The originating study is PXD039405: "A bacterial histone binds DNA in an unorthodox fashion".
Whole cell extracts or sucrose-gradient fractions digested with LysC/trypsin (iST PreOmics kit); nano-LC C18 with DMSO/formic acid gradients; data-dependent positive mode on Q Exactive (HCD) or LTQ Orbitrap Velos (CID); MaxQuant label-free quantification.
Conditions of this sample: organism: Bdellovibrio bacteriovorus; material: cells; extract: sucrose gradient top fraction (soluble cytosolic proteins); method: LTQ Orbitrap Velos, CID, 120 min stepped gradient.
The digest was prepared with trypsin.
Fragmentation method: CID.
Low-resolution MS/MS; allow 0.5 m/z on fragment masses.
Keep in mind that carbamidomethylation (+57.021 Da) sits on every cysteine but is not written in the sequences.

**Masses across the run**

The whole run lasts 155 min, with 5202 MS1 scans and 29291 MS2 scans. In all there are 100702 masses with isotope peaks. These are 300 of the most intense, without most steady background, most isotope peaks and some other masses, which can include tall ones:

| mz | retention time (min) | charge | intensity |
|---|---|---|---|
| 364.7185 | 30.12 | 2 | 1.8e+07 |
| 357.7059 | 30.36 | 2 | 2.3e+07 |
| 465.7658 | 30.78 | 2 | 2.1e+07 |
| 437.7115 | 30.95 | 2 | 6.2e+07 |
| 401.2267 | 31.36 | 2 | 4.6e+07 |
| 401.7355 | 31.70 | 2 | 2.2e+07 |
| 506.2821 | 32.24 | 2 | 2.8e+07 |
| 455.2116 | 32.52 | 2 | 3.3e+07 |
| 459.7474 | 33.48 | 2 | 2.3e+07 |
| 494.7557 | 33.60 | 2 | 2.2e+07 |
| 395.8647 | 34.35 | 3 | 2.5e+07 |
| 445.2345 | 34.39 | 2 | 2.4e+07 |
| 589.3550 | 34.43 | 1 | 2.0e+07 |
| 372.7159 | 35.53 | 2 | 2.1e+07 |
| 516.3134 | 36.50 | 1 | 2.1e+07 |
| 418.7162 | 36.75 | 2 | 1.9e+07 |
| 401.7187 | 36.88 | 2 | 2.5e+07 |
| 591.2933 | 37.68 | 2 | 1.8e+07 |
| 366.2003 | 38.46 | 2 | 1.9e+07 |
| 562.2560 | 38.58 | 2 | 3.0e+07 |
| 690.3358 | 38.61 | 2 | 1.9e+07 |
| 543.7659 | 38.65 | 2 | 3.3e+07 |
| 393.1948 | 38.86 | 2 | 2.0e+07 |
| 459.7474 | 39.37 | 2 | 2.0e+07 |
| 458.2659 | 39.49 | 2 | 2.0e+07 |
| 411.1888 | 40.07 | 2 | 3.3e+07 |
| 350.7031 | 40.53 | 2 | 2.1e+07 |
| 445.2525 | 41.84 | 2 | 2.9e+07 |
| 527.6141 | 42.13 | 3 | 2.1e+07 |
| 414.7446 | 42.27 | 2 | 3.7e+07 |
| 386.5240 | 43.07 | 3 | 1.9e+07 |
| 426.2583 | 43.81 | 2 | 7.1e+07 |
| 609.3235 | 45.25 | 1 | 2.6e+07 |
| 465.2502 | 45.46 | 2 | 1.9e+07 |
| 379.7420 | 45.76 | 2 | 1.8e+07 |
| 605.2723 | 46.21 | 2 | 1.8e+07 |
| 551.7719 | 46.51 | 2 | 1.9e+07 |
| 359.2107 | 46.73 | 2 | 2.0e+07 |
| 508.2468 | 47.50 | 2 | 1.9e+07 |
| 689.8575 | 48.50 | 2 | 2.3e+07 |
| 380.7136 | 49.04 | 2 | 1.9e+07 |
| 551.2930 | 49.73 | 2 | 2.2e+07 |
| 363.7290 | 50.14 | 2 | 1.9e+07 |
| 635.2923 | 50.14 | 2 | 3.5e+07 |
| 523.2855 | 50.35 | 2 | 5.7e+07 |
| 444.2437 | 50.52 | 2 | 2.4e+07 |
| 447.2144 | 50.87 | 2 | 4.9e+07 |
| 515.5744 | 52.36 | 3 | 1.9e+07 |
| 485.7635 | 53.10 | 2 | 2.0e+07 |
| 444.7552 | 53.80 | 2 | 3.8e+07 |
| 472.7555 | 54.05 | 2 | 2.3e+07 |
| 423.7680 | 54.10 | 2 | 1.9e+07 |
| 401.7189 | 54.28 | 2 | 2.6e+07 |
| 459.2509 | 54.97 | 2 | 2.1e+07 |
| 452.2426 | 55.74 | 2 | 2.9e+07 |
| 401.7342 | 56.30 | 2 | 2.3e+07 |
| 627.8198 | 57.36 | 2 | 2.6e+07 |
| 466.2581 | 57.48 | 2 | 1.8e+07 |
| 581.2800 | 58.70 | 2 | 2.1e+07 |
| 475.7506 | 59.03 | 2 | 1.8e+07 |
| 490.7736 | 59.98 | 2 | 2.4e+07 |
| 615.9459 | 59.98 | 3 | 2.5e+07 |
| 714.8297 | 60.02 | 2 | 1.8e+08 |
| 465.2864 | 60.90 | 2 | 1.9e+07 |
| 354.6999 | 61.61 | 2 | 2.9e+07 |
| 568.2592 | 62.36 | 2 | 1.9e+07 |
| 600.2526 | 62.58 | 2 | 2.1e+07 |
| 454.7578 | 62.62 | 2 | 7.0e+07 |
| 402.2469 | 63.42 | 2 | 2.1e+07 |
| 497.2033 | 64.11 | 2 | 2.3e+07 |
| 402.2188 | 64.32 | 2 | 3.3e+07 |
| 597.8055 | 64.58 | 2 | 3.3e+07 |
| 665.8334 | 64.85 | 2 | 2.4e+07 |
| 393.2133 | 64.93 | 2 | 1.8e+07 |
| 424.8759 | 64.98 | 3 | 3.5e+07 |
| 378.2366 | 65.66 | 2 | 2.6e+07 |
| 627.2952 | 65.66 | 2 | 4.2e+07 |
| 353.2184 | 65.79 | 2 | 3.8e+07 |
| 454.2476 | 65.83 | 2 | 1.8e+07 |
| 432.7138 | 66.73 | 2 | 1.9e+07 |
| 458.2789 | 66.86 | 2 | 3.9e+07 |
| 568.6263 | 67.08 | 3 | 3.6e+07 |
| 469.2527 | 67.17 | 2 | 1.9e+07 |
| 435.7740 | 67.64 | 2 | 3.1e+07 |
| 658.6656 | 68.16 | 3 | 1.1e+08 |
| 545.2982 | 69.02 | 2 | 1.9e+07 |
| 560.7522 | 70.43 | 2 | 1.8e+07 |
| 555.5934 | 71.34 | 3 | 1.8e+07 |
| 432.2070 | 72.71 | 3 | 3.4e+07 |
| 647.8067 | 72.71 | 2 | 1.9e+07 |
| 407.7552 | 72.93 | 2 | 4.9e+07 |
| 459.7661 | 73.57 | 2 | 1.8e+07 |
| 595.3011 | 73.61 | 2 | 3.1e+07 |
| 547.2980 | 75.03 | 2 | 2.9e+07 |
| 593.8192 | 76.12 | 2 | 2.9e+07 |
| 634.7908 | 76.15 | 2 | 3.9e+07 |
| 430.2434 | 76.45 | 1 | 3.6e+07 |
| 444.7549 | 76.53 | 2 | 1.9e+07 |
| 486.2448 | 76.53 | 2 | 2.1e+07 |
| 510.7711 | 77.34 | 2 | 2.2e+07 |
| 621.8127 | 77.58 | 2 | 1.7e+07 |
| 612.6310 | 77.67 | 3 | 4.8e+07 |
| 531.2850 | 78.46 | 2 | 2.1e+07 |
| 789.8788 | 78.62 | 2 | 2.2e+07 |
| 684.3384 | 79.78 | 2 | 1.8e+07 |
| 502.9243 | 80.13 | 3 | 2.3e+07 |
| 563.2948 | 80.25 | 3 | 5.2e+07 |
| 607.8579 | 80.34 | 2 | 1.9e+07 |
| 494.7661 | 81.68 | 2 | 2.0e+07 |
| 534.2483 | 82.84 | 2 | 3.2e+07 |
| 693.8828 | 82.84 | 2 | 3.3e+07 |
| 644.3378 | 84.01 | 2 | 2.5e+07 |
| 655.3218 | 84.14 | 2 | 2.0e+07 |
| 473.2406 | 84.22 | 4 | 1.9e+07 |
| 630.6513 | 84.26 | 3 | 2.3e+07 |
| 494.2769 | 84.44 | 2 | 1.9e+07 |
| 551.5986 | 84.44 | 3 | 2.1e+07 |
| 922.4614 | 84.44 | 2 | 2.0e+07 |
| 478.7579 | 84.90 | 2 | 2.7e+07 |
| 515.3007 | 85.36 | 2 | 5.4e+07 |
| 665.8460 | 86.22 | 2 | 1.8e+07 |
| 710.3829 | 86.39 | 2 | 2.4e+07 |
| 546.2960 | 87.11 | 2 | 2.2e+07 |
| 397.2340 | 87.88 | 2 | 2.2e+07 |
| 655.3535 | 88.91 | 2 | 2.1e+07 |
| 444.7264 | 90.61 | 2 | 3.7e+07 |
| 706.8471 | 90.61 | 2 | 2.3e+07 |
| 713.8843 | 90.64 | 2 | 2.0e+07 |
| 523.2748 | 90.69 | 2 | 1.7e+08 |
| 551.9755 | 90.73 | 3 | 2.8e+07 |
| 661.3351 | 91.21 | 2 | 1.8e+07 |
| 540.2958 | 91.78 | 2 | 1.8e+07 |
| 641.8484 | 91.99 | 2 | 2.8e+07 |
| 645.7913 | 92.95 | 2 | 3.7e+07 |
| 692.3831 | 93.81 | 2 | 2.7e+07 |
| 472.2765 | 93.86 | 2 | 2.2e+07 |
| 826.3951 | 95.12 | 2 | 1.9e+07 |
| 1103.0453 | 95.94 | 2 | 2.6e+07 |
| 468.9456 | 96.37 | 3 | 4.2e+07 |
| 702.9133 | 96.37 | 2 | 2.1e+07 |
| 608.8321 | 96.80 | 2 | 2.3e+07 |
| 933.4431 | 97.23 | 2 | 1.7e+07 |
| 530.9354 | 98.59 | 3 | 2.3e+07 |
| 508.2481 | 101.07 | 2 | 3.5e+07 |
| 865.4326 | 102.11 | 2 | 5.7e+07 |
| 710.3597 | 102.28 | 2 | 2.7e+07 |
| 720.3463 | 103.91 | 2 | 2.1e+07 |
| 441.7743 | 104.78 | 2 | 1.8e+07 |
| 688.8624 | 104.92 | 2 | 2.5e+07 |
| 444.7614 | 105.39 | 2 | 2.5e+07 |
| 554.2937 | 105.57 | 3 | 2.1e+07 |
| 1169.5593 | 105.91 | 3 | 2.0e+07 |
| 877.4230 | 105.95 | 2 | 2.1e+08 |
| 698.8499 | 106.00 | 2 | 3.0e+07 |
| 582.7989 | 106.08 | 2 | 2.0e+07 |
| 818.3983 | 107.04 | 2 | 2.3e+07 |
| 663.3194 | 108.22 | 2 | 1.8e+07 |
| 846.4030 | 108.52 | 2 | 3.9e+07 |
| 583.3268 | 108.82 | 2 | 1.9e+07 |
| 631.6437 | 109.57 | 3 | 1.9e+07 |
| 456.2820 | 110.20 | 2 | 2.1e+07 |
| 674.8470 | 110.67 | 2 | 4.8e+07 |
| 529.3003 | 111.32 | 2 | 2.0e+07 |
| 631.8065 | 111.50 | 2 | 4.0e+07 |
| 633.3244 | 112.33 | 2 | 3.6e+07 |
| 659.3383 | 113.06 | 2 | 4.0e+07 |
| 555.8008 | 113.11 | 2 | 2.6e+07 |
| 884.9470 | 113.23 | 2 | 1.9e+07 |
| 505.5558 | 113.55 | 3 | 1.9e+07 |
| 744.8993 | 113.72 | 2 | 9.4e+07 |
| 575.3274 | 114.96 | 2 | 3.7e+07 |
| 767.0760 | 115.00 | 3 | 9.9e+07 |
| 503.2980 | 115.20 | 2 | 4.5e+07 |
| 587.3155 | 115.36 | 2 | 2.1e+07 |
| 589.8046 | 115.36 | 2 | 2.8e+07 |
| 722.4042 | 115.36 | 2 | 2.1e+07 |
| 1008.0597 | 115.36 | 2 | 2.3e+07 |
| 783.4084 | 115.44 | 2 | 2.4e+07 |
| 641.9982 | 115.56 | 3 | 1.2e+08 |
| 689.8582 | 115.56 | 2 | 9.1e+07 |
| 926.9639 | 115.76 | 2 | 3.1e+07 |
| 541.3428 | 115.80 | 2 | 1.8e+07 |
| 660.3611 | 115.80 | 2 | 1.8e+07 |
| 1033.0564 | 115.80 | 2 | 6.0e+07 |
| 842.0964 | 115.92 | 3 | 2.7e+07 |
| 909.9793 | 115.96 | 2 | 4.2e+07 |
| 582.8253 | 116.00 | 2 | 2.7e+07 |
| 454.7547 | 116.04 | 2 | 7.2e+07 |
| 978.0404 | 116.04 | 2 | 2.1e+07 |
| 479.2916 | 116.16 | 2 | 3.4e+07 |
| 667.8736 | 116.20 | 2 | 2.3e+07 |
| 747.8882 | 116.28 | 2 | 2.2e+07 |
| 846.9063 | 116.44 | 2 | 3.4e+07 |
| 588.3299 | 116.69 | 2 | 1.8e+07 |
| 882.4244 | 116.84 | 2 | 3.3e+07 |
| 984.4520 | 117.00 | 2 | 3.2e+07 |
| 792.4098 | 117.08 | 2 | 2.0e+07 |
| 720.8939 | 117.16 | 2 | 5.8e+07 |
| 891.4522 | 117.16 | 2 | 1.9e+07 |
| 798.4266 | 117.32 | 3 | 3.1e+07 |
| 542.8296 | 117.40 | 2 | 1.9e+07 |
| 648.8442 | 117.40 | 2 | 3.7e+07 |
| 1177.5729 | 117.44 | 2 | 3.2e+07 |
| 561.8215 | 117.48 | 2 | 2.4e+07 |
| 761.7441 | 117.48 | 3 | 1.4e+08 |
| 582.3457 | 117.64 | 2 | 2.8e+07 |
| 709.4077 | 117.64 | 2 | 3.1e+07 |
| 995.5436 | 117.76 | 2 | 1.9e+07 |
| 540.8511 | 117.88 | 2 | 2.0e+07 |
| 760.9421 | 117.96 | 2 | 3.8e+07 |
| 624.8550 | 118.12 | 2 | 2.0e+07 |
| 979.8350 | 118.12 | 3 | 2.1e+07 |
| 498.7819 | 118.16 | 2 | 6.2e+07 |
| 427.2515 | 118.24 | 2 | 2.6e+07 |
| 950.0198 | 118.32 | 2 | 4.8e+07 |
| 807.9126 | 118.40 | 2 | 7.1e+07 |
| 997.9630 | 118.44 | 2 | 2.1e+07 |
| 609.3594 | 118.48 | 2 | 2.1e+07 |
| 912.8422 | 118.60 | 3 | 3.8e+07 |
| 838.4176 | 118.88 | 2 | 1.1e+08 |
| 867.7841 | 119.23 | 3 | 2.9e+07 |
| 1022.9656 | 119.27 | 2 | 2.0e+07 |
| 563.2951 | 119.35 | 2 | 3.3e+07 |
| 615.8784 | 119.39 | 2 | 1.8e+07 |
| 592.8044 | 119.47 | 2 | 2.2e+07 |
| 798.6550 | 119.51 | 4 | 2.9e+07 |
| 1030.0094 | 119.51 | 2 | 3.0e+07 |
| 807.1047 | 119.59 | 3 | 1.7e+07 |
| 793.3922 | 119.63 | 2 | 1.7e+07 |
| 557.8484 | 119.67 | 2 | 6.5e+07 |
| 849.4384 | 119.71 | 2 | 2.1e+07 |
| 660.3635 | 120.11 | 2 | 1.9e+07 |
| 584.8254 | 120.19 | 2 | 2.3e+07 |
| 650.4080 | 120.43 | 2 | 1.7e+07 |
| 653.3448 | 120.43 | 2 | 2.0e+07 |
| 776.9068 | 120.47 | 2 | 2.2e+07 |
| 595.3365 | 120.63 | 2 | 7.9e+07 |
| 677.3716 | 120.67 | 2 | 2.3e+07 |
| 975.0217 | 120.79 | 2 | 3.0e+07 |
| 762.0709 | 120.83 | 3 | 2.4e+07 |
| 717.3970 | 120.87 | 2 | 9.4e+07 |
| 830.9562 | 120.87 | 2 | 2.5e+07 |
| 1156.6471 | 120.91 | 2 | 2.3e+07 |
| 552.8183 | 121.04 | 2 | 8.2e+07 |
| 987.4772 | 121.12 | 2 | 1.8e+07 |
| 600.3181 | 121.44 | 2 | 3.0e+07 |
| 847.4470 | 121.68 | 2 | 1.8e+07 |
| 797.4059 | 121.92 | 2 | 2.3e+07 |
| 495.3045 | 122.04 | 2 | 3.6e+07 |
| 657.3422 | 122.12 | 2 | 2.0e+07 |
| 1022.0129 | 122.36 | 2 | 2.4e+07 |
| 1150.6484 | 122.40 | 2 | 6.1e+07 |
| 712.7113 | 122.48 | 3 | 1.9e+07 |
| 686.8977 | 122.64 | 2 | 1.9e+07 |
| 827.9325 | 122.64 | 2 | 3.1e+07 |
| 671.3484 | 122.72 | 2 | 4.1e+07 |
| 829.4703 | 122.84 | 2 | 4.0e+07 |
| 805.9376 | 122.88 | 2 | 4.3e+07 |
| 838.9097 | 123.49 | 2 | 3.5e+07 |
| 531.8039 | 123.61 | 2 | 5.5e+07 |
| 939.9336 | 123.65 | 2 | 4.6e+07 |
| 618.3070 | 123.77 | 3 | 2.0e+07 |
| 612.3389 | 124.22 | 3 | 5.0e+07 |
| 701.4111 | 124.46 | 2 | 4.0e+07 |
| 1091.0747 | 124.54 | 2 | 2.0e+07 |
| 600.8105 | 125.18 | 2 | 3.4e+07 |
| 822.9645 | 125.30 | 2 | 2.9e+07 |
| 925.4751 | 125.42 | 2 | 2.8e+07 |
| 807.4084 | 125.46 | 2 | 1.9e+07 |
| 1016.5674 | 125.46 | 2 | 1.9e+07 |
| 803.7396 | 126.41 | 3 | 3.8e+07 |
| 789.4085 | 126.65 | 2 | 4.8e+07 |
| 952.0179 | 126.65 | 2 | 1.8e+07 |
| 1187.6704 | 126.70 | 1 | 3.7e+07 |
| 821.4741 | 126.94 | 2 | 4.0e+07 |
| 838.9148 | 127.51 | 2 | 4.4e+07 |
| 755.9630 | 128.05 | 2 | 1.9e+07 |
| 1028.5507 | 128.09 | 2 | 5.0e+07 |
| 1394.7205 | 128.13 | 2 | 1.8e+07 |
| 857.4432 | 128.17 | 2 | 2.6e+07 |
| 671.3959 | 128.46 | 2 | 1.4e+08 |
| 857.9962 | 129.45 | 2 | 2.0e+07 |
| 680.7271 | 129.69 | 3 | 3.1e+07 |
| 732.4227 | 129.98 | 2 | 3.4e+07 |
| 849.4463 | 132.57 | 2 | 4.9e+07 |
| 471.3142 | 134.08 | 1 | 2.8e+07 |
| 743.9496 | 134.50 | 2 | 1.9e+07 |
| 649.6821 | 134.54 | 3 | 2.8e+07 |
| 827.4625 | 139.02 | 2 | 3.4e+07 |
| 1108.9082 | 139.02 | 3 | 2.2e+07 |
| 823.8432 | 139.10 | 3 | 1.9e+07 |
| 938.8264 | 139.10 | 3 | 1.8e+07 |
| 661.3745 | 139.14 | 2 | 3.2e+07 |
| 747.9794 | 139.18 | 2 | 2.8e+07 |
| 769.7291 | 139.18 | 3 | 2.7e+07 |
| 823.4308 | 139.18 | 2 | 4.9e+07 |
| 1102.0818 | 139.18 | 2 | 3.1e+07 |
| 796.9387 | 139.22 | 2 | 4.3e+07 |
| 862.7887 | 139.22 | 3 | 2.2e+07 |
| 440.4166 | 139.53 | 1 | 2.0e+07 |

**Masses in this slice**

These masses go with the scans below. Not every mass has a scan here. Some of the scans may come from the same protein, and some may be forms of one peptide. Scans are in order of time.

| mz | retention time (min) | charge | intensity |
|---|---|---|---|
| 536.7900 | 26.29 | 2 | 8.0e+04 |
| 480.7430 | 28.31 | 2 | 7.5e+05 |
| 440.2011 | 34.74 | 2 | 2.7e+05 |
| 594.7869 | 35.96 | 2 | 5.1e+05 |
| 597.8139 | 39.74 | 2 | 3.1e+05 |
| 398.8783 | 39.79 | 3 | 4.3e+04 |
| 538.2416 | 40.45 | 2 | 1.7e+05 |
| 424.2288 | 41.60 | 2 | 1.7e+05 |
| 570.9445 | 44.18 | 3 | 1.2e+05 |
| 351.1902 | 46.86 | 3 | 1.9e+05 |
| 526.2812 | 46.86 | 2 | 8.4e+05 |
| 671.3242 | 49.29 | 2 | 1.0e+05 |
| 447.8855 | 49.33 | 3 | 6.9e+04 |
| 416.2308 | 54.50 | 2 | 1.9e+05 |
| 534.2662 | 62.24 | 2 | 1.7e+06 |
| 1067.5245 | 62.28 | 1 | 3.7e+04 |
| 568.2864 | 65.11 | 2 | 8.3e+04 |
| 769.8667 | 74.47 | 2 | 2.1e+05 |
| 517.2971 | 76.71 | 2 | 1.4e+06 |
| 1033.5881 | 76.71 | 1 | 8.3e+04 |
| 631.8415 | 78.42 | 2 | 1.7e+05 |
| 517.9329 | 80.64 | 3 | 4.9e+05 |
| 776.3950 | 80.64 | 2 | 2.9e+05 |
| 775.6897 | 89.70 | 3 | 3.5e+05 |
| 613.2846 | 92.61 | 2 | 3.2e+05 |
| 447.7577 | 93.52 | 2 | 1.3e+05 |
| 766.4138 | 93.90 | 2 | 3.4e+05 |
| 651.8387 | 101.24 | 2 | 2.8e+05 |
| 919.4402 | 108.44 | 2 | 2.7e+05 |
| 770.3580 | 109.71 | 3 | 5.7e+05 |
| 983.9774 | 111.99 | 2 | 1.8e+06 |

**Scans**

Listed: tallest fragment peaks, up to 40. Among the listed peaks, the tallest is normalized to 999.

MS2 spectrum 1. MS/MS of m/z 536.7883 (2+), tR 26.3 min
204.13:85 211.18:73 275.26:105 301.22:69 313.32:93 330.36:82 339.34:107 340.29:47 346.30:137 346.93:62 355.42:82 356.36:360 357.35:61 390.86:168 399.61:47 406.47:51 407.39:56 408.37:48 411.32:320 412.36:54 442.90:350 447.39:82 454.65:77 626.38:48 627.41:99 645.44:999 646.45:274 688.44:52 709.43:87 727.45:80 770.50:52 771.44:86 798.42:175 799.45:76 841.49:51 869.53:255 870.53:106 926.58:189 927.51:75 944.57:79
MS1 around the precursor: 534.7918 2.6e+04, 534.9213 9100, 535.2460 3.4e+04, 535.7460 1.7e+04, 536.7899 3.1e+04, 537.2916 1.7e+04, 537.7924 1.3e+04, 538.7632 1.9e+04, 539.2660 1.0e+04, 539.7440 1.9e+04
Hits:
  RVGDPTTAAGK	near certain, 99%
Assigned peaks:
m/z 204.13: y2
m/z 275.26: y3
m/z 313.32: b3
m/z 346.30: y4
m/z 411.32: b4-NH3
m/z 412.36: b4-NH3 isotope
m/z 447.39: y5
m/z 626.38: b6
m/z 627.41: y7-H2O
m/z 645.44: y7
m/z 646.45: y7 isotope
m/z 709.43: b7-H2O
m/z 727.45: b7
m/z 770.50: a8
m/z 798.42: b8
m/z 841.49: a9
m/z 869.53: b9
m/z 870.53: b9 isotope
m/z 926.58: b10
m/z 927.51: b10 isotope

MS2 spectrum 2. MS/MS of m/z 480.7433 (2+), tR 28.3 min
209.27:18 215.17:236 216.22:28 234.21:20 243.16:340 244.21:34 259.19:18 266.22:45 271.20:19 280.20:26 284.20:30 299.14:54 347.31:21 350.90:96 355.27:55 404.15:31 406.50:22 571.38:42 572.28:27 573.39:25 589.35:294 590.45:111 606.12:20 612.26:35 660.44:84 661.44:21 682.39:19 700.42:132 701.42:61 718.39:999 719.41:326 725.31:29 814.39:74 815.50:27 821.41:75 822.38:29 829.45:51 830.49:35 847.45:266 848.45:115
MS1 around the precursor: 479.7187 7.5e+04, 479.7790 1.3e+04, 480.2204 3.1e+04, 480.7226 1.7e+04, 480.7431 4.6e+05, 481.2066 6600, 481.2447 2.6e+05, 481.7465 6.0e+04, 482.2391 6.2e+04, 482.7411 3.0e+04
Hits:
  IEEYAAHK	near certain, 99%
Assigned peaks:
m/z 215.17: a2
m/z 243.16: b2
m/z 266.22: y2-H2O
m/z 284.20: y2
m/z 350.90: y6-H2O^2
m/z 355.27: y3
m/z 571.38: y5-H2O
m/z 589.35: y5
m/z 590.45: y5 isotope
m/z 700.42: y6-H2O
m/z 718.39: y6
m/z 719.41: y6 isotope
m/z 814.39: b7
m/z 815.50: b7 isotope
m/z 829.45: y7-H2O
m/z 847.45: y7
m/z 848.45: y7 isotope

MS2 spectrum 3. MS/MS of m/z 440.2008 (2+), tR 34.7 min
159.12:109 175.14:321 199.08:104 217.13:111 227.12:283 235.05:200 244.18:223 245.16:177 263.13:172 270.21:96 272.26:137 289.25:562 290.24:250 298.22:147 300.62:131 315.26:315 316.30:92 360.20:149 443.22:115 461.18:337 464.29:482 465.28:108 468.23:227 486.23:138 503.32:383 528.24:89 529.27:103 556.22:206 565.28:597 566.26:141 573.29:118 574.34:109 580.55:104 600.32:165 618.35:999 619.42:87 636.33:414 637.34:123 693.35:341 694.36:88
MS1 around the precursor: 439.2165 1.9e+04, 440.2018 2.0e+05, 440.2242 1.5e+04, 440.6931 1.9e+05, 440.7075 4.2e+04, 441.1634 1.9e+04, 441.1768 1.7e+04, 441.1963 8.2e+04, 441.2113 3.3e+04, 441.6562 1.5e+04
Hits:
  WGATSSDR	near certain, 99%
Assigned peaks:
m/z 175.14: y1
m/z 244.18: b2
m/z 290.24: y2
m/z 315.26: b3
m/z 360.20: y3-NH3
m/z 464.29: y4
m/z 465.28: y4 isotope
m/z 503.32: b5
m/z 565.28: y5
m/z 566.26: y5 isotope
m/z 636.33: y6
m/z 637.34: y6 isotope
m/z 693.35: y7
m/z 694.36: y7 isotope

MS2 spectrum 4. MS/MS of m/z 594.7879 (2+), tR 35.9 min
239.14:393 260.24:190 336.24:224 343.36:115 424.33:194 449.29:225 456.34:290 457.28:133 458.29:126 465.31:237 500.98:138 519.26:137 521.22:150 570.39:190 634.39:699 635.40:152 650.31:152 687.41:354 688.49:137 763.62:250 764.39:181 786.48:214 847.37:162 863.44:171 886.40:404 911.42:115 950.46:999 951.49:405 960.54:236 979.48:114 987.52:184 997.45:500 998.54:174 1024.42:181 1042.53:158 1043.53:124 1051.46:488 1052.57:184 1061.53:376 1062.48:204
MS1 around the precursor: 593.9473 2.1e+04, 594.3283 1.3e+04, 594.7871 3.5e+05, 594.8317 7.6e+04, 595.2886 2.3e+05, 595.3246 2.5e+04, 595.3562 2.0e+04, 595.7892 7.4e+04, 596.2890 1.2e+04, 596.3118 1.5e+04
Hits:
  HTSNDLNM[Oxidation]LK	near certain, 99%
Assigned peaks:
m/z 239.14: b2
m/z 260.24: y2
m/z 465.31: b8^2
m/z 521.22: y4
m/z 634.39: y5
m/z 635.40: y5 isotope
m/z 650.31: b6-H2O
m/z 863.44: y7
m/z 911.42: b8-H2O
m/z 950.46: y8
m/z 951.49: y8 isotope
m/z 1024.42: b9-H2O
m/z 1042.53: b9
m/z 1043.53: b9 isotope
m/z 1051.46: y9
m/z 1052.57: y9 isotope

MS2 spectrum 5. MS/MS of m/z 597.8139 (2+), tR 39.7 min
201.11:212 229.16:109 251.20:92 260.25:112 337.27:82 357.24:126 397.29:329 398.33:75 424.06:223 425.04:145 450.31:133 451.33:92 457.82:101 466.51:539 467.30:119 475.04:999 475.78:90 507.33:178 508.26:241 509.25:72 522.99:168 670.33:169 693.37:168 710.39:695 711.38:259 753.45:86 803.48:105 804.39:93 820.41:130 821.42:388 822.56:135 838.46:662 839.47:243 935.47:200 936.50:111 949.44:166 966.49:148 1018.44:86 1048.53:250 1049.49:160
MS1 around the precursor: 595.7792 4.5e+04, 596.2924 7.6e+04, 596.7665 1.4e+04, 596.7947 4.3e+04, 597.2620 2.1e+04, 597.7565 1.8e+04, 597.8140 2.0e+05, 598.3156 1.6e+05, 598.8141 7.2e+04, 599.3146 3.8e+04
Hits:
  DLQQNAQHLK	very likely, 95%
Assigned peaks:
m/z 201.11: a2
m/z 229.16: b2
m/z 260.25: y2
m/z 357.24: b3
m/z 397.29: y3
m/z 398.33: y3 isotope
m/z 507.33: y4-H2O
m/z 508.26: y4-NH3
m/z 509.25: y4-NH3 isotope
m/z 670.33: b6
m/z 693.37: y6-NH3
m/z 710.39: y6
m/z 711.38: y6 isotope
m/z 820.41: y7-H2O
m/z 821.42: y7-NH3
m/z 822.56: y7-NH3 isotope
m/z 838.46: y7
m/z 839.47: y7 isotope
m/z 935.47: b8
m/z 936.50: b8 isotope
m/z 966.49: y8
m/z 1048.53: b9
m/z 1049.49: b9 isotope

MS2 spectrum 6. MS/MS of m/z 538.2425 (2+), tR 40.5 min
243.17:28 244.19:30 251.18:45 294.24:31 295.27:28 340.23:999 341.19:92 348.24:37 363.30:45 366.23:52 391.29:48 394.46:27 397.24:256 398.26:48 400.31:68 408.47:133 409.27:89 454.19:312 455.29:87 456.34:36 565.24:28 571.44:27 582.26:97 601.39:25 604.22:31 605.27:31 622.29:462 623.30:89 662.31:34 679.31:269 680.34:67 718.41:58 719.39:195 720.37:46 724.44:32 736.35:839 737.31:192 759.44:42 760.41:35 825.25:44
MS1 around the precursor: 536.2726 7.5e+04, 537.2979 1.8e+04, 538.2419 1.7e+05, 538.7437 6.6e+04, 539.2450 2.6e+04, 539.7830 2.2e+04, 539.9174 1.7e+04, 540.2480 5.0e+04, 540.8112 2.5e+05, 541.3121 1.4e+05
Hits: unidentified

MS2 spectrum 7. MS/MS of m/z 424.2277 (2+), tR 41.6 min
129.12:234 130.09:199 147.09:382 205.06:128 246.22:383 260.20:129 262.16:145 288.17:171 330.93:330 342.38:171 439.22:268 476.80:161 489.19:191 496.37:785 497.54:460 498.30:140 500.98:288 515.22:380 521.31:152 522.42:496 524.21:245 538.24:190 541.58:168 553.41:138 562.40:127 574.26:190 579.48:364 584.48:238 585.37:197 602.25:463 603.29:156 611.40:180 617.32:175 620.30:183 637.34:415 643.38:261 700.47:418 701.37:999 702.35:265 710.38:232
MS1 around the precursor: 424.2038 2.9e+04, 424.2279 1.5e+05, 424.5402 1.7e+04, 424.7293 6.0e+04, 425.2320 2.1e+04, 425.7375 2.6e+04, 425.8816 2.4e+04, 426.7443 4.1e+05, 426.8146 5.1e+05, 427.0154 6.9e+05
Hits:
  M[Oxidation]GFHIVK	near certain, 99%
Assigned peaks:
m/z 129.12: y1-H2O
m/z 147.09: y1
m/z 205.06: b2
m/z 246.22: y2
m/z 489.19: b4
m/z 496.37: y4
m/z 574.26: a5
m/z 602.25: b5
m/z 603.29: b5 isotope
m/z 643.38: y5
m/z 700.47: y6
m/z 701.37: b6
m/z 702.35: b6 isotope

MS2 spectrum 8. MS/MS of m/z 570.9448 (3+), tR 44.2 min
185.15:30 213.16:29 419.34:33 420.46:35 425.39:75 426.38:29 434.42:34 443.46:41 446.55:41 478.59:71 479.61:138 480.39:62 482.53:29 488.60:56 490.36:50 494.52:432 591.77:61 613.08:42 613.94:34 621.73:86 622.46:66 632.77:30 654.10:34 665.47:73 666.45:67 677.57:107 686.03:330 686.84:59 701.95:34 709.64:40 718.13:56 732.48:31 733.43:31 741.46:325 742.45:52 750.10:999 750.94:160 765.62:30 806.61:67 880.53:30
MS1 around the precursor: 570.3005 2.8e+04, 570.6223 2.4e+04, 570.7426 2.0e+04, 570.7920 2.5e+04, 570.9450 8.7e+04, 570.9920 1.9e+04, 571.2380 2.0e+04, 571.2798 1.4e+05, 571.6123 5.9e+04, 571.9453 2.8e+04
Hits:
  VIQQQGVSM[Oxidation]DDYRR	near certain, 99%
Assigned peaks:
m/z 185.15: a2
m/z 213.16: b2
m/z 479.61: y7^2
m/z 494.52: b9^2 or y3
m/z 621.73: y10^2
m/z 686.03: y11^2
m/z 750.10: y12^2
m/z 806.61: y13^2

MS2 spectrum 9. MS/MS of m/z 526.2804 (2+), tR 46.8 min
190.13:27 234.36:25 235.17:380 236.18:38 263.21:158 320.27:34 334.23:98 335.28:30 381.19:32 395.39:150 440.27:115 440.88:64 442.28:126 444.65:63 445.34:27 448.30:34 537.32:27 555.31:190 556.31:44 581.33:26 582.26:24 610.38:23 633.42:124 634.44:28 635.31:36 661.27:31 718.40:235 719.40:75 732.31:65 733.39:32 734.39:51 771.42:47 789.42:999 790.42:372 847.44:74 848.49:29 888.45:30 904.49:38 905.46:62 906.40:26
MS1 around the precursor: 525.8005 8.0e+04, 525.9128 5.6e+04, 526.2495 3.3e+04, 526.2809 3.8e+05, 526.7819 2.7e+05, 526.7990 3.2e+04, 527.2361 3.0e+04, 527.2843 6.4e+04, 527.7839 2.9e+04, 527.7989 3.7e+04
Hits:
  YVAYLSAHK	near certain, 99%
Assigned peaks:
m/z 235.17: a2
m/z 263.21: b2
m/z 334.23: b3
m/z 395.39: y7^2
m/z 442.28: y4
m/z 537.32: y5-H2O
m/z 555.31: y5
m/z 556.31: y5 isotope
m/z 610.38: b5
m/z 718.40: y6
m/z 719.40: y6 isotope
m/z 771.42: y7-H2O
m/z 789.42: y7
m/z 790.42: y7 isotope
m/z 905.46: b8
m/z 906.40: b8 isotope

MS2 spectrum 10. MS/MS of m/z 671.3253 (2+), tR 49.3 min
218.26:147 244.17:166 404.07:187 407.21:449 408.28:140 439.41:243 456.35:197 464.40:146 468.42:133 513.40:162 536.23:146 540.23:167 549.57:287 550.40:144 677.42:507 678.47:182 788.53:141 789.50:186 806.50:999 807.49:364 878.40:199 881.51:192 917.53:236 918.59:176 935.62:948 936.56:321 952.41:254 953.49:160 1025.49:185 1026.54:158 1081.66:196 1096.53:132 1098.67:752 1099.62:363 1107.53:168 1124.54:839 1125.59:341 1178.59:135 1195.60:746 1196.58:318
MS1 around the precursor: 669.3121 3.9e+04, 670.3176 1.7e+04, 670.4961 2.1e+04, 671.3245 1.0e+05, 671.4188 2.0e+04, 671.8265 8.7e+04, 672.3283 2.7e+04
Hits:
  NEYEEGRFVAK	near certain, 99%
Assigned peaks:
m/z 218.26: y2
m/z 244.17: b2
m/z 404.07: y7^2
m/z 407.21: b3
m/z 408.28: b3 isotope
m/z 464.40: y4
m/z 468.42: y8^2
m/z 513.40: b8^2
m/z 536.23: b4
m/z 677.42: y6
m/z 678.47: y6 isotope
m/z 788.53: y7-H2O
m/z 789.50: y7-NH3
m/z 806.50: y7
m/z 807.49: y7 isotope
m/z 878.40: b7
m/z 917.53: y8-H2O
m/z 918.59: y8-H2O isotope
m/z 935.62: y8
m/z 936.56: y8 isotope
m/z 1025.49: b8
m/z 1081.66: y9-NH3
m/z 1096.53: a9
m/z 1098.67: y9
m/z 1099.62: y9 isotope
m/z 1107.53: b9-NH3
m/z 1124.54: b9
m/z 1125.59: b9 isotope
m/z 1178.59: b10-NH3
m/z 1195.60: b10
m/z 1196.58: b10 isotope

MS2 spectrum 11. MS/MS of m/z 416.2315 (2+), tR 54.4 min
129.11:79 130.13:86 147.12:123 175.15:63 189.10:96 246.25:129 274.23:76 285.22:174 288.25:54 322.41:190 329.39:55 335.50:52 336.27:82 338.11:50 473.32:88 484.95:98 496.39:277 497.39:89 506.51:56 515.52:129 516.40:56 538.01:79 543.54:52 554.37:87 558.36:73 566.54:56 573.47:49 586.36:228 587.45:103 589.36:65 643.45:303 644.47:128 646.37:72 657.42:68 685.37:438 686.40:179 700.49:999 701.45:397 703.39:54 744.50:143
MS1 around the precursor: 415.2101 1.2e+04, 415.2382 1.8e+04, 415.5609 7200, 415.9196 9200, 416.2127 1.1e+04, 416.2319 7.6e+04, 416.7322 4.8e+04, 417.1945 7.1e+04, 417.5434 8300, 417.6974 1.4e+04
Relative to scan 7, the neutral mass is about 15.99 Da lighter. The peaks in common include scan 7's y1, y2, y4, y5 and y6. Shifted by that mass: that scan's b2 to 189.10, b4 to 473.32, b5 to 586.36, b6 to 685.37.
Hits:
  MGFHIVK	near certain, 99%
Assigned peaks:
m/z 129.11: y1-H2O
m/z 130.13: y1-NH3
m/z 147.12: y1
m/z 189.10: b2
m/z 246.25: y2
m/z 322.41: y5^2
m/z 336.27: b3
m/z 473.32: b4
m/z 496.39: y4
m/z 497.39: y4 isotope
m/z 558.36: a5
m/z 586.36: b5
m/z 587.45: b5 isotope
m/z 643.45: y5
m/z 644.47: y5 isotope
m/z 657.42: a6
m/z 685.37: b6
m/z 686.40: b6 isotope
m/z 700.49: y6
m/z 701.45: y6 isotope

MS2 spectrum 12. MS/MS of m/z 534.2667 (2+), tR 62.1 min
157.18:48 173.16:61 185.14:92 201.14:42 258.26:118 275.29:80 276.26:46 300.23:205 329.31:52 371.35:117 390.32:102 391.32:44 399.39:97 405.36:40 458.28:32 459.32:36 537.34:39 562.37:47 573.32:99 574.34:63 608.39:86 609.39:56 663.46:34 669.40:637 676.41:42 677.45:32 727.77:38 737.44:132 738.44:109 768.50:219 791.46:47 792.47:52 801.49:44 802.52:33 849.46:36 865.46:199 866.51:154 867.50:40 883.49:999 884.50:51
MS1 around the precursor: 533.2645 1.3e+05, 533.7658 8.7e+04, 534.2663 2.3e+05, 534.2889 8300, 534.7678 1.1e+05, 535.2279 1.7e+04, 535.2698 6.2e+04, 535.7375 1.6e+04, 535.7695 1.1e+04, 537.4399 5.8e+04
Hits:
  ALDVYTEEK	near certain, 99%
Assigned peaks:
m/z 157.18: a2
m/z 185.14: b2
m/z 258.26: y2-H2O
m/z 276.26: y2
m/z 300.23: b3
m/z 371.35: a4
m/z 399.39: b4
m/z 405.36: y3
m/z 562.37: b5
m/z 663.46: b6
m/z 669.40: y5
m/z 768.50: y6
m/z 792.47: b7
m/z 865.46: y7-H2O
m/z 883.49: y7
m/z 884.50: y7 isotope

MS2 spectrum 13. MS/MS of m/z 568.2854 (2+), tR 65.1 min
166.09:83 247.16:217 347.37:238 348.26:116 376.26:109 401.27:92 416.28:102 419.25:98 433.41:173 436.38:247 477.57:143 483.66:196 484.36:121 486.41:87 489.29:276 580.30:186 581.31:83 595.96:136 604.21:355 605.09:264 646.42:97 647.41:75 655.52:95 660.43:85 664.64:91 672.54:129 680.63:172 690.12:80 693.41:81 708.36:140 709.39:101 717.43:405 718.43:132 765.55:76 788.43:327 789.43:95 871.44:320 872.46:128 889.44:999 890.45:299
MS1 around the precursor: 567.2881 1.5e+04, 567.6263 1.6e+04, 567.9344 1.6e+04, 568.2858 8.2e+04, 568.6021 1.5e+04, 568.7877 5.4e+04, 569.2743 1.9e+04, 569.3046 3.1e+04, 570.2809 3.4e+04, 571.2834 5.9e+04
Hits:
  VM[Oxidation]TALDINDK	near certain, 99%
Assigned peaks:
m/z 247.16: b2
m/z 376.26: y3
m/z 401.27: b4-H2O
m/z 419.25: b4
m/z 489.29: y4
m/z 604.21: y5
m/z 717.43: y6
m/z 718.43: y6 isotope
m/z 788.43: y7
m/z 789.43: y7 isotope
m/z 889.44: y8
m/z 890.45: y8 isotope

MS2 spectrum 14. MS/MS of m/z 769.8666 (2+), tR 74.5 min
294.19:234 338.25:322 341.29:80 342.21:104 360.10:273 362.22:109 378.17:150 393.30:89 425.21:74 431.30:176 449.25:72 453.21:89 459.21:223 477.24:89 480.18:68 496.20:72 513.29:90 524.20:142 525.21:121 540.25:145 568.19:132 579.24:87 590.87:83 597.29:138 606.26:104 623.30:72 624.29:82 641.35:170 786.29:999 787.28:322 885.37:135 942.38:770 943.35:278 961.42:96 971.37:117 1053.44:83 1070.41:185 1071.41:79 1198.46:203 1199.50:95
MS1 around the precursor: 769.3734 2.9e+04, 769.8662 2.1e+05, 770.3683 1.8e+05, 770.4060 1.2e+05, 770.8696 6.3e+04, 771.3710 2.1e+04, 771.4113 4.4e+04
Hits:
  VIQQQGVSMDDYR	near certain, 99%
Assigned peaks:
m/z 338.25: y2
m/z 341.29: b3
m/z 453.21: y3
m/z 568.19: y4
m/z 579.24: b5-H2O
m/z 590.87: y10-H2O^2
m/z 597.29: b5
m/z 786.29: y6
m/z 787.28: y6 isotope
m/z 885.37: y7
m/z 942.38: y8
m/z 943.35: y8 isotope
m/z 971.37: b9
m/z 1053.44: y9-NH3
m/z 1070.41: y9
m/z 1071.41: y9 isotope
m/z 1198.46: y10
m/z 1199.50: y10 isotope

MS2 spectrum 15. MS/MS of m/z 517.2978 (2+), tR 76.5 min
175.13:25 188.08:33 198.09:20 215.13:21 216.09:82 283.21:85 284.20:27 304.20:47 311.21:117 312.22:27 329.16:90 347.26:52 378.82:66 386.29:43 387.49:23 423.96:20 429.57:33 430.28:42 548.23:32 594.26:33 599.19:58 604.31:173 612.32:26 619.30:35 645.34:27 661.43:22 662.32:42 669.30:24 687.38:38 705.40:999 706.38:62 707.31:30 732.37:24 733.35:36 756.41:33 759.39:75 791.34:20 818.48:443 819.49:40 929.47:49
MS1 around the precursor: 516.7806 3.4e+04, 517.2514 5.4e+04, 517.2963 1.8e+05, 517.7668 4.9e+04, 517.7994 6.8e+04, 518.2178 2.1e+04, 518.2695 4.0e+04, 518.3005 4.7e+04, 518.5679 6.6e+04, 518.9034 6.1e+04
Hits:
  NTITSIGSLK	very likely, 90%
Assigned peaks:
m/z 188.08: a2
m/z 198.09: b2-H2O
m/z 216.09: b2
m/z 311.21: b3-H2O
m/z 329.16: b3
m/z 347.26: y3
m/z 386.29: y4-H2O
m/z 430.28: b4
m/z 604.31: y6
m/z 612.32: b6-H2O
m/z 669.30: b7-H2O
m/z 705.40: y7
m/z 706.38: y7 isotope
m/z 756.41: b8-H2O
m/z 818.48: y8
m/z 819.49: y8 isotope

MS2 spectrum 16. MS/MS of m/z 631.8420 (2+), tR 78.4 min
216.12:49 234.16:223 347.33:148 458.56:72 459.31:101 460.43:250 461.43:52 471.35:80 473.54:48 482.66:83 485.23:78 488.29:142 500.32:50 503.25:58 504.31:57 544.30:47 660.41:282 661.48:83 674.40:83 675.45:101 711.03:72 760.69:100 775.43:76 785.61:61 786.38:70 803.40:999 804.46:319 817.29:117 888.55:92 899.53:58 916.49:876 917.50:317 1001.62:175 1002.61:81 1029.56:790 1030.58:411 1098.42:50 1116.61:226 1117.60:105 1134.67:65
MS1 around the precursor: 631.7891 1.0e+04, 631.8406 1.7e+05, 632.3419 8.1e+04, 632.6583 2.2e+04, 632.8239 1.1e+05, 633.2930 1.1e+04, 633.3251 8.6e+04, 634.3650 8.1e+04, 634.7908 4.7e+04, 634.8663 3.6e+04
Hits:
  RSLMDAEIISK	near certain, 99%
Assigned peaks:
m/z 234.16: y2
m/z 347.33: y3
m/z 460.43: y4
m/z 461.43: y4 isotope
m/z 471.35: b4-NH3
m/z 488.29: b4
m/z 660.41: y6
m/z 661.48: y6 isotope
m/z 674.40: b6
m/z 786.38: b7-NH3
m/z 803.40: b7
m/z 804.46: b7 isotope
m/z 888.55: y8-H2O or a8
m/z 899.53: b8-NH3
m/z 916.49: b8
m/z 917.50: b8 isotope
m/z 1001.62: a9 or y9-H2O
m/z 1029.56: b9
m/z 1030.58: b9 isotope
m/z 1116.61: b10
m/z 1117.60: b10 isotope

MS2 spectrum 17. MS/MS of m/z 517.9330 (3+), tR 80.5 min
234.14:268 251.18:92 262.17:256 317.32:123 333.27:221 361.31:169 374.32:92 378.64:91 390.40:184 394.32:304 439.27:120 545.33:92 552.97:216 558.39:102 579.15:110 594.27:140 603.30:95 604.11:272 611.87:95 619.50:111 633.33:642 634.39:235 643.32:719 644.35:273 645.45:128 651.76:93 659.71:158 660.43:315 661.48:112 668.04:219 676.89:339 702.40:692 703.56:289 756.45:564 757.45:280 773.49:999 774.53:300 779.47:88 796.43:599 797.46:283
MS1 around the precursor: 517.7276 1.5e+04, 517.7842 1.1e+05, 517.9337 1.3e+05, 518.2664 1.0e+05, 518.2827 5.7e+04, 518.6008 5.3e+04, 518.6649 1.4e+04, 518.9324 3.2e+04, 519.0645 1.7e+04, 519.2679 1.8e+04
Hits:
  KAEADQIYNAMVAK	near certain, 99%
Assigned peaks:
m/z 317.32: y3
m/z 378.64: b7^2
m/z 552.97: b10^2
m/z 633.33: y6
m/z 634.39: y6 isotope
m/z 643.32: b6
m/z 644.35: b6 isotope
m/z 668.04: b12^2 or y12-H2O^2
m/z 676.89: y12^2
m/z 756.45: b7
m/z 757.45: b7 isotope
m/z 796.43: y7
m/z 797.46: y7 isotope

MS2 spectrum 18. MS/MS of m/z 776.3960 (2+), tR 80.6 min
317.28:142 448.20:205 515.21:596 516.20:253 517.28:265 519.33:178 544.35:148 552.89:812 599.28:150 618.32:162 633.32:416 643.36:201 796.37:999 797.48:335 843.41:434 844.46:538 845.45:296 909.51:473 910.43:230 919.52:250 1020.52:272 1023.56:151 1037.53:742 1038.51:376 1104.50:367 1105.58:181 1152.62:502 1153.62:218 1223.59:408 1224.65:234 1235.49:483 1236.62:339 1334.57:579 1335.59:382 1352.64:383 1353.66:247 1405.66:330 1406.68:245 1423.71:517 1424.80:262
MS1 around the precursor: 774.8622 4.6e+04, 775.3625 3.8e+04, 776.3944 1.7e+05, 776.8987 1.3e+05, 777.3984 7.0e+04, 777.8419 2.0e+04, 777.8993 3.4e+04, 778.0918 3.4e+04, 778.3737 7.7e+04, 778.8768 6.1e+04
The same neutral mass as scan 17, at another charge and at about the same time. The peaks in common include that scan's b6, b10^2, y3, y6 and y7.
Hits:
  KAEADQIYNAMVAK	near certain, 99%
Assigned peaks:
m/z 317.28: y3
m/z 448.20: y4
m/z 515.21: b5
m/z 516.20: b5 isotope
m/z 517.28: b9^2
m/z 519.33: y5
m/z 552.89: b10^2
m/z 618.32: b11^2
m/z 633.32: y6
m/z 643.36: b6
m/z 796.37: y7
m/z 797.48: y7 isotope
m/z 909.51: y8
m/z 910.43: y8 isotope
m/z 919.52: b8
m/z 1020.52: y9-NH3
m/z 1037.53: y9
m/z 1038.51: y9 isotope
m/z 1104.50: b10
m/z 1105.58: b10 isotope
m/z 1152.62: y10
m/z 1153.62: y10 isotope
m/z 1223.59: y11
m/z 1224.65: y11 isotope
m/z 1235.49: b11
m/z 1236.62: b11 isotope
m/z 1334.57: b12
m/z 1335.59: b12 isotope
m/z 1352.64: y12
m/z 1353.66: y12 isotope
m/z 1405.66: b13
m/z 1423.71: y13
m/z 1424.80: y13 isotope

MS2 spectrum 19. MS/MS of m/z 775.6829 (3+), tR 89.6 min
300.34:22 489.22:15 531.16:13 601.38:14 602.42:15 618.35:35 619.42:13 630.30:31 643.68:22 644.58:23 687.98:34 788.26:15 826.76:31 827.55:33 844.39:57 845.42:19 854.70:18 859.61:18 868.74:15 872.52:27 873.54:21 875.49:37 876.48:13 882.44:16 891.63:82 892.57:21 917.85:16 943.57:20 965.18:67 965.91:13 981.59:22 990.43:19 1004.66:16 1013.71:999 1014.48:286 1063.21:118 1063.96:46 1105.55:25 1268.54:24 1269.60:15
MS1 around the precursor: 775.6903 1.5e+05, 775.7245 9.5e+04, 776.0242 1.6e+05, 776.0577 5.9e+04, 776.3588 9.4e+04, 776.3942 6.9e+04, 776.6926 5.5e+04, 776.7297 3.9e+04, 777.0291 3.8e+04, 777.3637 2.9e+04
Hits:
  TVVPFEDSM[Oxidation]TSTAVDVSHDGSK	very likely, 90%
Assigned peaks:
m/z 300.34: b3
m/z 630.30: y6
m/z 826.76: y16^2
m/z 844.39: y8
m/z 845.42: y8 isotope
m/z 875.49: b8
m/z 876.48: b8 isotope
m/z 891.63: y17^2
m/z 965.18: y18^2
m/z 1013.71: y19^2
m/z 1014.48: y10
m/z 1063.21: y20^2
m/z 1105.55: b10-H2O

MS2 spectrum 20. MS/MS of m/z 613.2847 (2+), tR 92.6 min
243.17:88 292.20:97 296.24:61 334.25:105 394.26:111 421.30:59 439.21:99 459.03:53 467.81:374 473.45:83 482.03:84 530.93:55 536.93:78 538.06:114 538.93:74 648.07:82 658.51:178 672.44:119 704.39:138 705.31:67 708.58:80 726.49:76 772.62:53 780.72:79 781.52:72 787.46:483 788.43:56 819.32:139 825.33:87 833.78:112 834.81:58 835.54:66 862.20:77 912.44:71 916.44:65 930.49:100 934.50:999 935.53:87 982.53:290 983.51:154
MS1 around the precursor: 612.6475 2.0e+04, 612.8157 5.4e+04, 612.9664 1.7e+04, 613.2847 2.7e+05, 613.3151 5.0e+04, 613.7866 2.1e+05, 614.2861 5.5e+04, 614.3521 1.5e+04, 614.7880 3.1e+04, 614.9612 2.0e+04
Hits:
  HGTPPPAEFWS	near certain, 99%
Assigned peaks:
m/z 292.20: y2
m/z 296.24: b3
m/z 394.26: b8^2
m/z 421.30: y3-H2O
m/z 439.21: y3
m/z 467.81: b9^2
m/z 658.51: b7
m/z 787.46: b8
m/z 788.43: b8 isotope
m/z 912.44: y8-H2O
m/z 916.44: b9-H2O
m/z 930.49: y8
m/z 934.50: b9
m/z 935.53: b9 isotope

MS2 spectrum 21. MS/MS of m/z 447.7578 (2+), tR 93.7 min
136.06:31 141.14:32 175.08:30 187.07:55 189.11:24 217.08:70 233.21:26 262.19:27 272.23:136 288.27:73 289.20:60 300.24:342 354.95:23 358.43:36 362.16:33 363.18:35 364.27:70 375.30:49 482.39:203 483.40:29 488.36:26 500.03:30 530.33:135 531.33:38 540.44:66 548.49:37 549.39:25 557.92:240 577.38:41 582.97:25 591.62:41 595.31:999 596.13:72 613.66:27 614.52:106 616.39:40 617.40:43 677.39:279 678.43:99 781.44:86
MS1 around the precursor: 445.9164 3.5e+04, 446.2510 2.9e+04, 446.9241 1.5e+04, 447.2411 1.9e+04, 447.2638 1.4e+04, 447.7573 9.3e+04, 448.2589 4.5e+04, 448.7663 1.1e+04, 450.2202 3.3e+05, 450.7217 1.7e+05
Hits:
  LWLTYAK	likely, 75%
Assigned peaks:
m/z 136.06: Imm-Y
m/z 272.23: a2
m/z 300.24: b2
m/z 363.18: y3-H2O
m/z 364.27: y3-NH3
m/z 482.39: y4
m/z 483.40: y4 isotope
m/z 577.38: y5-H2O
m/z 595.31: y5
m/z 596.13: y5 isotope
m/z 677.39: b5
m/z 678.43: b5 isotope
m/z 781.44: y6

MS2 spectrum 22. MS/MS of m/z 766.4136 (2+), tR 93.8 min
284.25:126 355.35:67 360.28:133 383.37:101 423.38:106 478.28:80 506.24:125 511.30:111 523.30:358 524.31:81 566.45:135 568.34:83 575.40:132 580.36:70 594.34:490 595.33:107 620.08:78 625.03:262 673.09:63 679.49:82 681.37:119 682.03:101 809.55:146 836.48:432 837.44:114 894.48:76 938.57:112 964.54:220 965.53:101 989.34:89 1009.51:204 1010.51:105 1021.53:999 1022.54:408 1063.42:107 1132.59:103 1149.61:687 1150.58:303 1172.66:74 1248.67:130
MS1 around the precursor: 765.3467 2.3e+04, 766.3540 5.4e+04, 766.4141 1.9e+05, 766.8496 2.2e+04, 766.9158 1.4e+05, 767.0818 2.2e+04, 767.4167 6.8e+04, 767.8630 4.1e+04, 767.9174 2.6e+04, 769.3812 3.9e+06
Hits:
  VALVQGQLEAYNAR	near certain, 99%
Assigned peaks:
m/z 284.25: b3
m/z 355.35: a4
m/z 360.28: y3
m/z 383.37: b4
m/z 506.24: y4-NH3
m/z 511.30: b5 or y9^2
m/z 523.30: y4
m/z 524.31: y4 isotope
m/z 566.45: y10-H2O^2
m/z 568.34: b6
m/z 575.40: y10^2
m/z 594.34: y5
m/z 595.33: y5 isotope
m/z 625.03: y11^2
m/z 679.49: b7-NH3
m/z 681.37: y12^2
m/z 809.55: b8
m/z 836.48: y7
m/z 837.44: y7 isotope
m/z 938.57: b9
m/z 964.54: y8
m/z 965.53: y8 isotope
m/z 1009.51: b10
m/z 1010.51: b10 isotope
m/z 1021.53: y9
m/z 1022.54: y9 isotope
m/z 1132.59: y10-NH3
m/z 1149.61: y10
m/z 1150.58: y10 isotope
m/z 1172.66: b11
m/z 1248.67: y11

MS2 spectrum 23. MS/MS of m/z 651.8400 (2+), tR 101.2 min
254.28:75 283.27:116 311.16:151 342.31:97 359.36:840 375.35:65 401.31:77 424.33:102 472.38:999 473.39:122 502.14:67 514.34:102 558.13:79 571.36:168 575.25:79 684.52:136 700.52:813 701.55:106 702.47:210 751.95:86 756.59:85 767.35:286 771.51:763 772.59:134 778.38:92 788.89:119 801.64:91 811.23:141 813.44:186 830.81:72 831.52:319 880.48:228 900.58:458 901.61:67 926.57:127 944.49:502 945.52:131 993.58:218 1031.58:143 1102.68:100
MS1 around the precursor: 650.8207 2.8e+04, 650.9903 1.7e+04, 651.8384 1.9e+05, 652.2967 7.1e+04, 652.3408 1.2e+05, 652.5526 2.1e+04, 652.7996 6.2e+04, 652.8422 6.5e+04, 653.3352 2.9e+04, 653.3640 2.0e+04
Hits:
  LSAMEAVEIPSR	near certain, 99%
Assigned peaks:
m/z 254.28: b3-H2O
m/z 342.31: y3-NH3
m/z 359.36: y3
m/z 375.35: a4
m/z 472.38: y4
m/z 473.39: y4 isotope
m/z 514.34: b5-H2O
m/z 575.25: a6
m/z 684.52: b7-H2O
m/z 700.52: y6
m/z 701.55: y6 isotope
m/z 702.47: b7
m/z 771.51: y7
m/z 772.59: y7 isotope
m/z 813.44: b8-H2O
m/z 831.52: b8
m/z 900.58: y8
m/z 901.61: y8 isotope
m/z 926.57: b9-H2O
m/z 944.49: b9
m/z 945.52: b9 isotope
m/z 1031.58: y9
m/z 1102.68: y10

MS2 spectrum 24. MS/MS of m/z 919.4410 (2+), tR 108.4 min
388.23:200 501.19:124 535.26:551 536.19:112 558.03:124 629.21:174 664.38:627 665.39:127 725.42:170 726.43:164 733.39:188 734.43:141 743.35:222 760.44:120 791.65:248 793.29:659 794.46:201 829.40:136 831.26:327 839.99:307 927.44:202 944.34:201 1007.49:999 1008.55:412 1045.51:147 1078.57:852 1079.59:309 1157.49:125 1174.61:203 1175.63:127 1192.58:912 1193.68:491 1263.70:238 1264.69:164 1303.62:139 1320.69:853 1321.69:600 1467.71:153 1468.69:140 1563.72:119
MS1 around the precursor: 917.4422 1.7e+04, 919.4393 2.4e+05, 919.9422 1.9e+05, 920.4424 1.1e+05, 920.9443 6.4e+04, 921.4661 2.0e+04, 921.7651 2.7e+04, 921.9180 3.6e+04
Hits:
  AANNM[Oxidation]GANAITEEFLQK	toss-up, 50%
  AANNM[Oxidation]GANALTEEFLQK	toss-up, 50%
Leucine and isoleucine cannot be told apart here.
Assigned peaks for the leading candidate:
m/z 388.23: y3
m/z 501.19: b5-NH3
m/z 535.26: y4
m/z 536.19: y4 isotope
m/z 558.03: b6-NH3
m/z 629.21: b7-NH3
m/z 664.38: y5
m/z 665.39: y5 isotope
m/z 725.42: y13-H2O^2
m/z 791.65: y14^2
m/z 793.29: y6
m/z 794.46: y6 isotope
m/z 831.26: b9
m/z 927.44: b10-NH3
m/z 944.34: b10
m/z 1007.49: y8
m/z 1008.55: y8 isotope
m/z 1045.51: b11
m/z 1078.57: y9
m/z 1079.59: y9 isotope
m/z 1157.49: b12-NH3
m/z 1174.61: y10-H2O or b12
m/z 1192.58: y10
m/z 1193.68: y10 isotope
m/z 1263.70: y11
m/z 1264.69: y11 isotope
m/z 1303.62: b13 or y12-NH3
m/z 1320.69: y12
m/z 1321.69: y12 isotope
m/z 1467.71: y13
m/z 1468.69: y13 isotope
m/z 1563.72: b15

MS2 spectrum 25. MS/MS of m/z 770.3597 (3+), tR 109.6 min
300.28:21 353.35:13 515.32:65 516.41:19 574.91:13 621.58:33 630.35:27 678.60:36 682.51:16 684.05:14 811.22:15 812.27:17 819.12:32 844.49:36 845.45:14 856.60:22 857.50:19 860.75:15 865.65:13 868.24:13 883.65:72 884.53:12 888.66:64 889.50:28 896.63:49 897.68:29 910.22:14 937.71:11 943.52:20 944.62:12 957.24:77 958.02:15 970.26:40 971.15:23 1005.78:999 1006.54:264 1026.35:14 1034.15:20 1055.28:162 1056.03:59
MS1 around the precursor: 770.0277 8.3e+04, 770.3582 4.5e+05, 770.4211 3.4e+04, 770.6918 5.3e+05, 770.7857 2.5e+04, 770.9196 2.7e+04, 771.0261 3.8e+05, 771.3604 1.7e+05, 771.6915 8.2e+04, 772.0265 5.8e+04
Compared with scan 19, this peptide measures about 15.97 Da lighter. The peaks in common include scan 19's b3, y6 and y8. Shifted by that mass, divided by the ion's charge: scan 19's y16^2 to 819.12, y17^2 to 883.65, y18^2 to 957.24, y19^2 to 1005.78, y20^2 to 1055.28.
Hits:
  TVVPFEDSMTSTAVDVSHDGSK	very likely, 90%
Assigned peaks:
m/z 300.28: b3
m/z 630.35: y6
m/z 819.12: y16^2
m/z 844.49: y8
m/z 845.45: y8 isotope
m/z 883.65: y17^2
m/z 957.24: y18^2
m/z 1005.78: y19^2
m/z 1055.28: y20^2

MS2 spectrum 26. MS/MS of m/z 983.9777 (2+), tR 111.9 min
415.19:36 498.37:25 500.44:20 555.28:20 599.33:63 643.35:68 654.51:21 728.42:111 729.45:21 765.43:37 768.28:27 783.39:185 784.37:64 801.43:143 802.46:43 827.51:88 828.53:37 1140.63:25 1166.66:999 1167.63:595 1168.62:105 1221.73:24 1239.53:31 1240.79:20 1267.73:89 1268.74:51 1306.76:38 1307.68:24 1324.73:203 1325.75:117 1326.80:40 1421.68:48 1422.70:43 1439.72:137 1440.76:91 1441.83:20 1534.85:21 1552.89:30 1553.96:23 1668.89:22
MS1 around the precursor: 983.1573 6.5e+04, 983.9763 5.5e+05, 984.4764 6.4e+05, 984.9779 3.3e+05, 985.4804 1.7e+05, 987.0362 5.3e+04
Hits: no confident match

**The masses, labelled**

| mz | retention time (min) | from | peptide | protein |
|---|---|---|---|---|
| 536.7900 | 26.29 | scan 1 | RVGDPTTAAGK | Dipeptidyl anminopeptidase (Q6MK90) |
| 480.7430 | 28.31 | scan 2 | IEEYAAHK | pcrA |
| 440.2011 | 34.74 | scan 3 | WGATSSDR | pcrA |
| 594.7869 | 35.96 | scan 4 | HTSNDLNM[Oxidation]LK | ydeA |
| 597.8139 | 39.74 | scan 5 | DLQQNAQHLK | pcrA |
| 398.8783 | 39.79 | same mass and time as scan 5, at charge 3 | DLQQNAQHLK | pcrA |
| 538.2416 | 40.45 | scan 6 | not assigned | - |
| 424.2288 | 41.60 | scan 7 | M[Oxidation]GFHIVK | surA |
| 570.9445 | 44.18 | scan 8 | VIQQQGVSM[Oxidation]DDYRR | surA |
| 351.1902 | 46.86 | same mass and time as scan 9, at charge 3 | YVAYLSAHK | Dipeptidyl anminopeptidase (Q6MK90) |
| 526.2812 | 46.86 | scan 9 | YVAYLSAHK | Dipeptidyl anminopeptidase (Q6MK90) |
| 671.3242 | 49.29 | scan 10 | NEYEEGRFVAK | pcrA |
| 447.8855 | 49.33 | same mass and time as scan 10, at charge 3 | NEYEEGRFVAK | pcrA |
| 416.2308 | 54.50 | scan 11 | MGFHIVK | surA |
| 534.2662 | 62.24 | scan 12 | ALDVYTEEK | ydeA |
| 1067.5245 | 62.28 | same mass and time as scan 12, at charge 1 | ALDVYTEEK | ydeA |
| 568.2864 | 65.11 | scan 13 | VM[Oxidation]TALDINDK | pcrA |
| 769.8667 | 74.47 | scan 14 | VIQQQGVSMDDYR | surA |
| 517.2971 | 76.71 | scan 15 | NTITSIGSLK | ydeA |
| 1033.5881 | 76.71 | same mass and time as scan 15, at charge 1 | NTITSIGSLK | ydeA |
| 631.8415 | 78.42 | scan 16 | RSLMDAEIISK | surA |
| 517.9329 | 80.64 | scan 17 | KAEADQIYNAMVAK | Dipeptidyl anminopeptidase (Q6MK90) |
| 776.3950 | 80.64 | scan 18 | KAEADQIYNAMVAK | Dipeptidyl anminopeptidase (Q6MK90) |
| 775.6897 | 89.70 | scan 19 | TVVPFEDSM[Oxidation]TSTAVDVSHDGSK | Dipeptidyl anminopeptidase (Q6MK90) |
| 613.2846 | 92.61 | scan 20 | HGTPPPAEFWS | ydeA |
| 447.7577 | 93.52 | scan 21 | LWLTYAK (uncertain) | pcrA, if the peptide is right |
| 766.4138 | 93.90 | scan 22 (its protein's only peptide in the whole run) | VALVQGQLEAYNAR | Putative steroid delta-isomerase domain protein (Q6MQX3) (rests on one peptide) |
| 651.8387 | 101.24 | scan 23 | LSAMEAVEIPSR | Dipeptidyl anminopeptidase (Q6MK90) |
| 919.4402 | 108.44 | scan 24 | AANNM[Oxidation]GANAITEEFLQK (I or L uncertain) | Dipeptidyl anminopeptidase (Q6MK90) |
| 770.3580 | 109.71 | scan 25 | TVVPFEDSMTSTAVDVSHDGSK | Dipeptidyl anminopeptidase (Q6MK90) |
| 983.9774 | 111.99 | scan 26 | not assigned | - |

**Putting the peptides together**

- Scans 1, 9, 17, 18, 19, 23, 24 and 25: 6 peptides of Dipeptidyl anminopeptidase (Bd2519, Q6MK90). These scans cover residues 56-64, 224-245, 378-389, 544-554, 586-599 and 618-634 of its 659 residues.
- Scans 2, 3, 5, 10 and 13: 5 peptides of DNA 3'-5' helicase (pcrA, Q6MI36). These scans cover residues 131-140, 331-341, 433-440, 474-483 and 678-685 of its 762 residues. Scan 21 may belong here too.
- Scans 4, 12, 15 and 20: 4 peptides of DJ-1/PfpI domain-containing protein (ydeA, Q6MH78). These scans cover residues 43-52, 122-131, 172-180 and 190-200 of its 200 residues.
- Scans 7, 8, 11, 14 and 16: 4 peptides of Survival protein SurA (surA, Q6MRQ7). These scans cover residues 109-122, 131-141 and 252-258 of its 307 residues.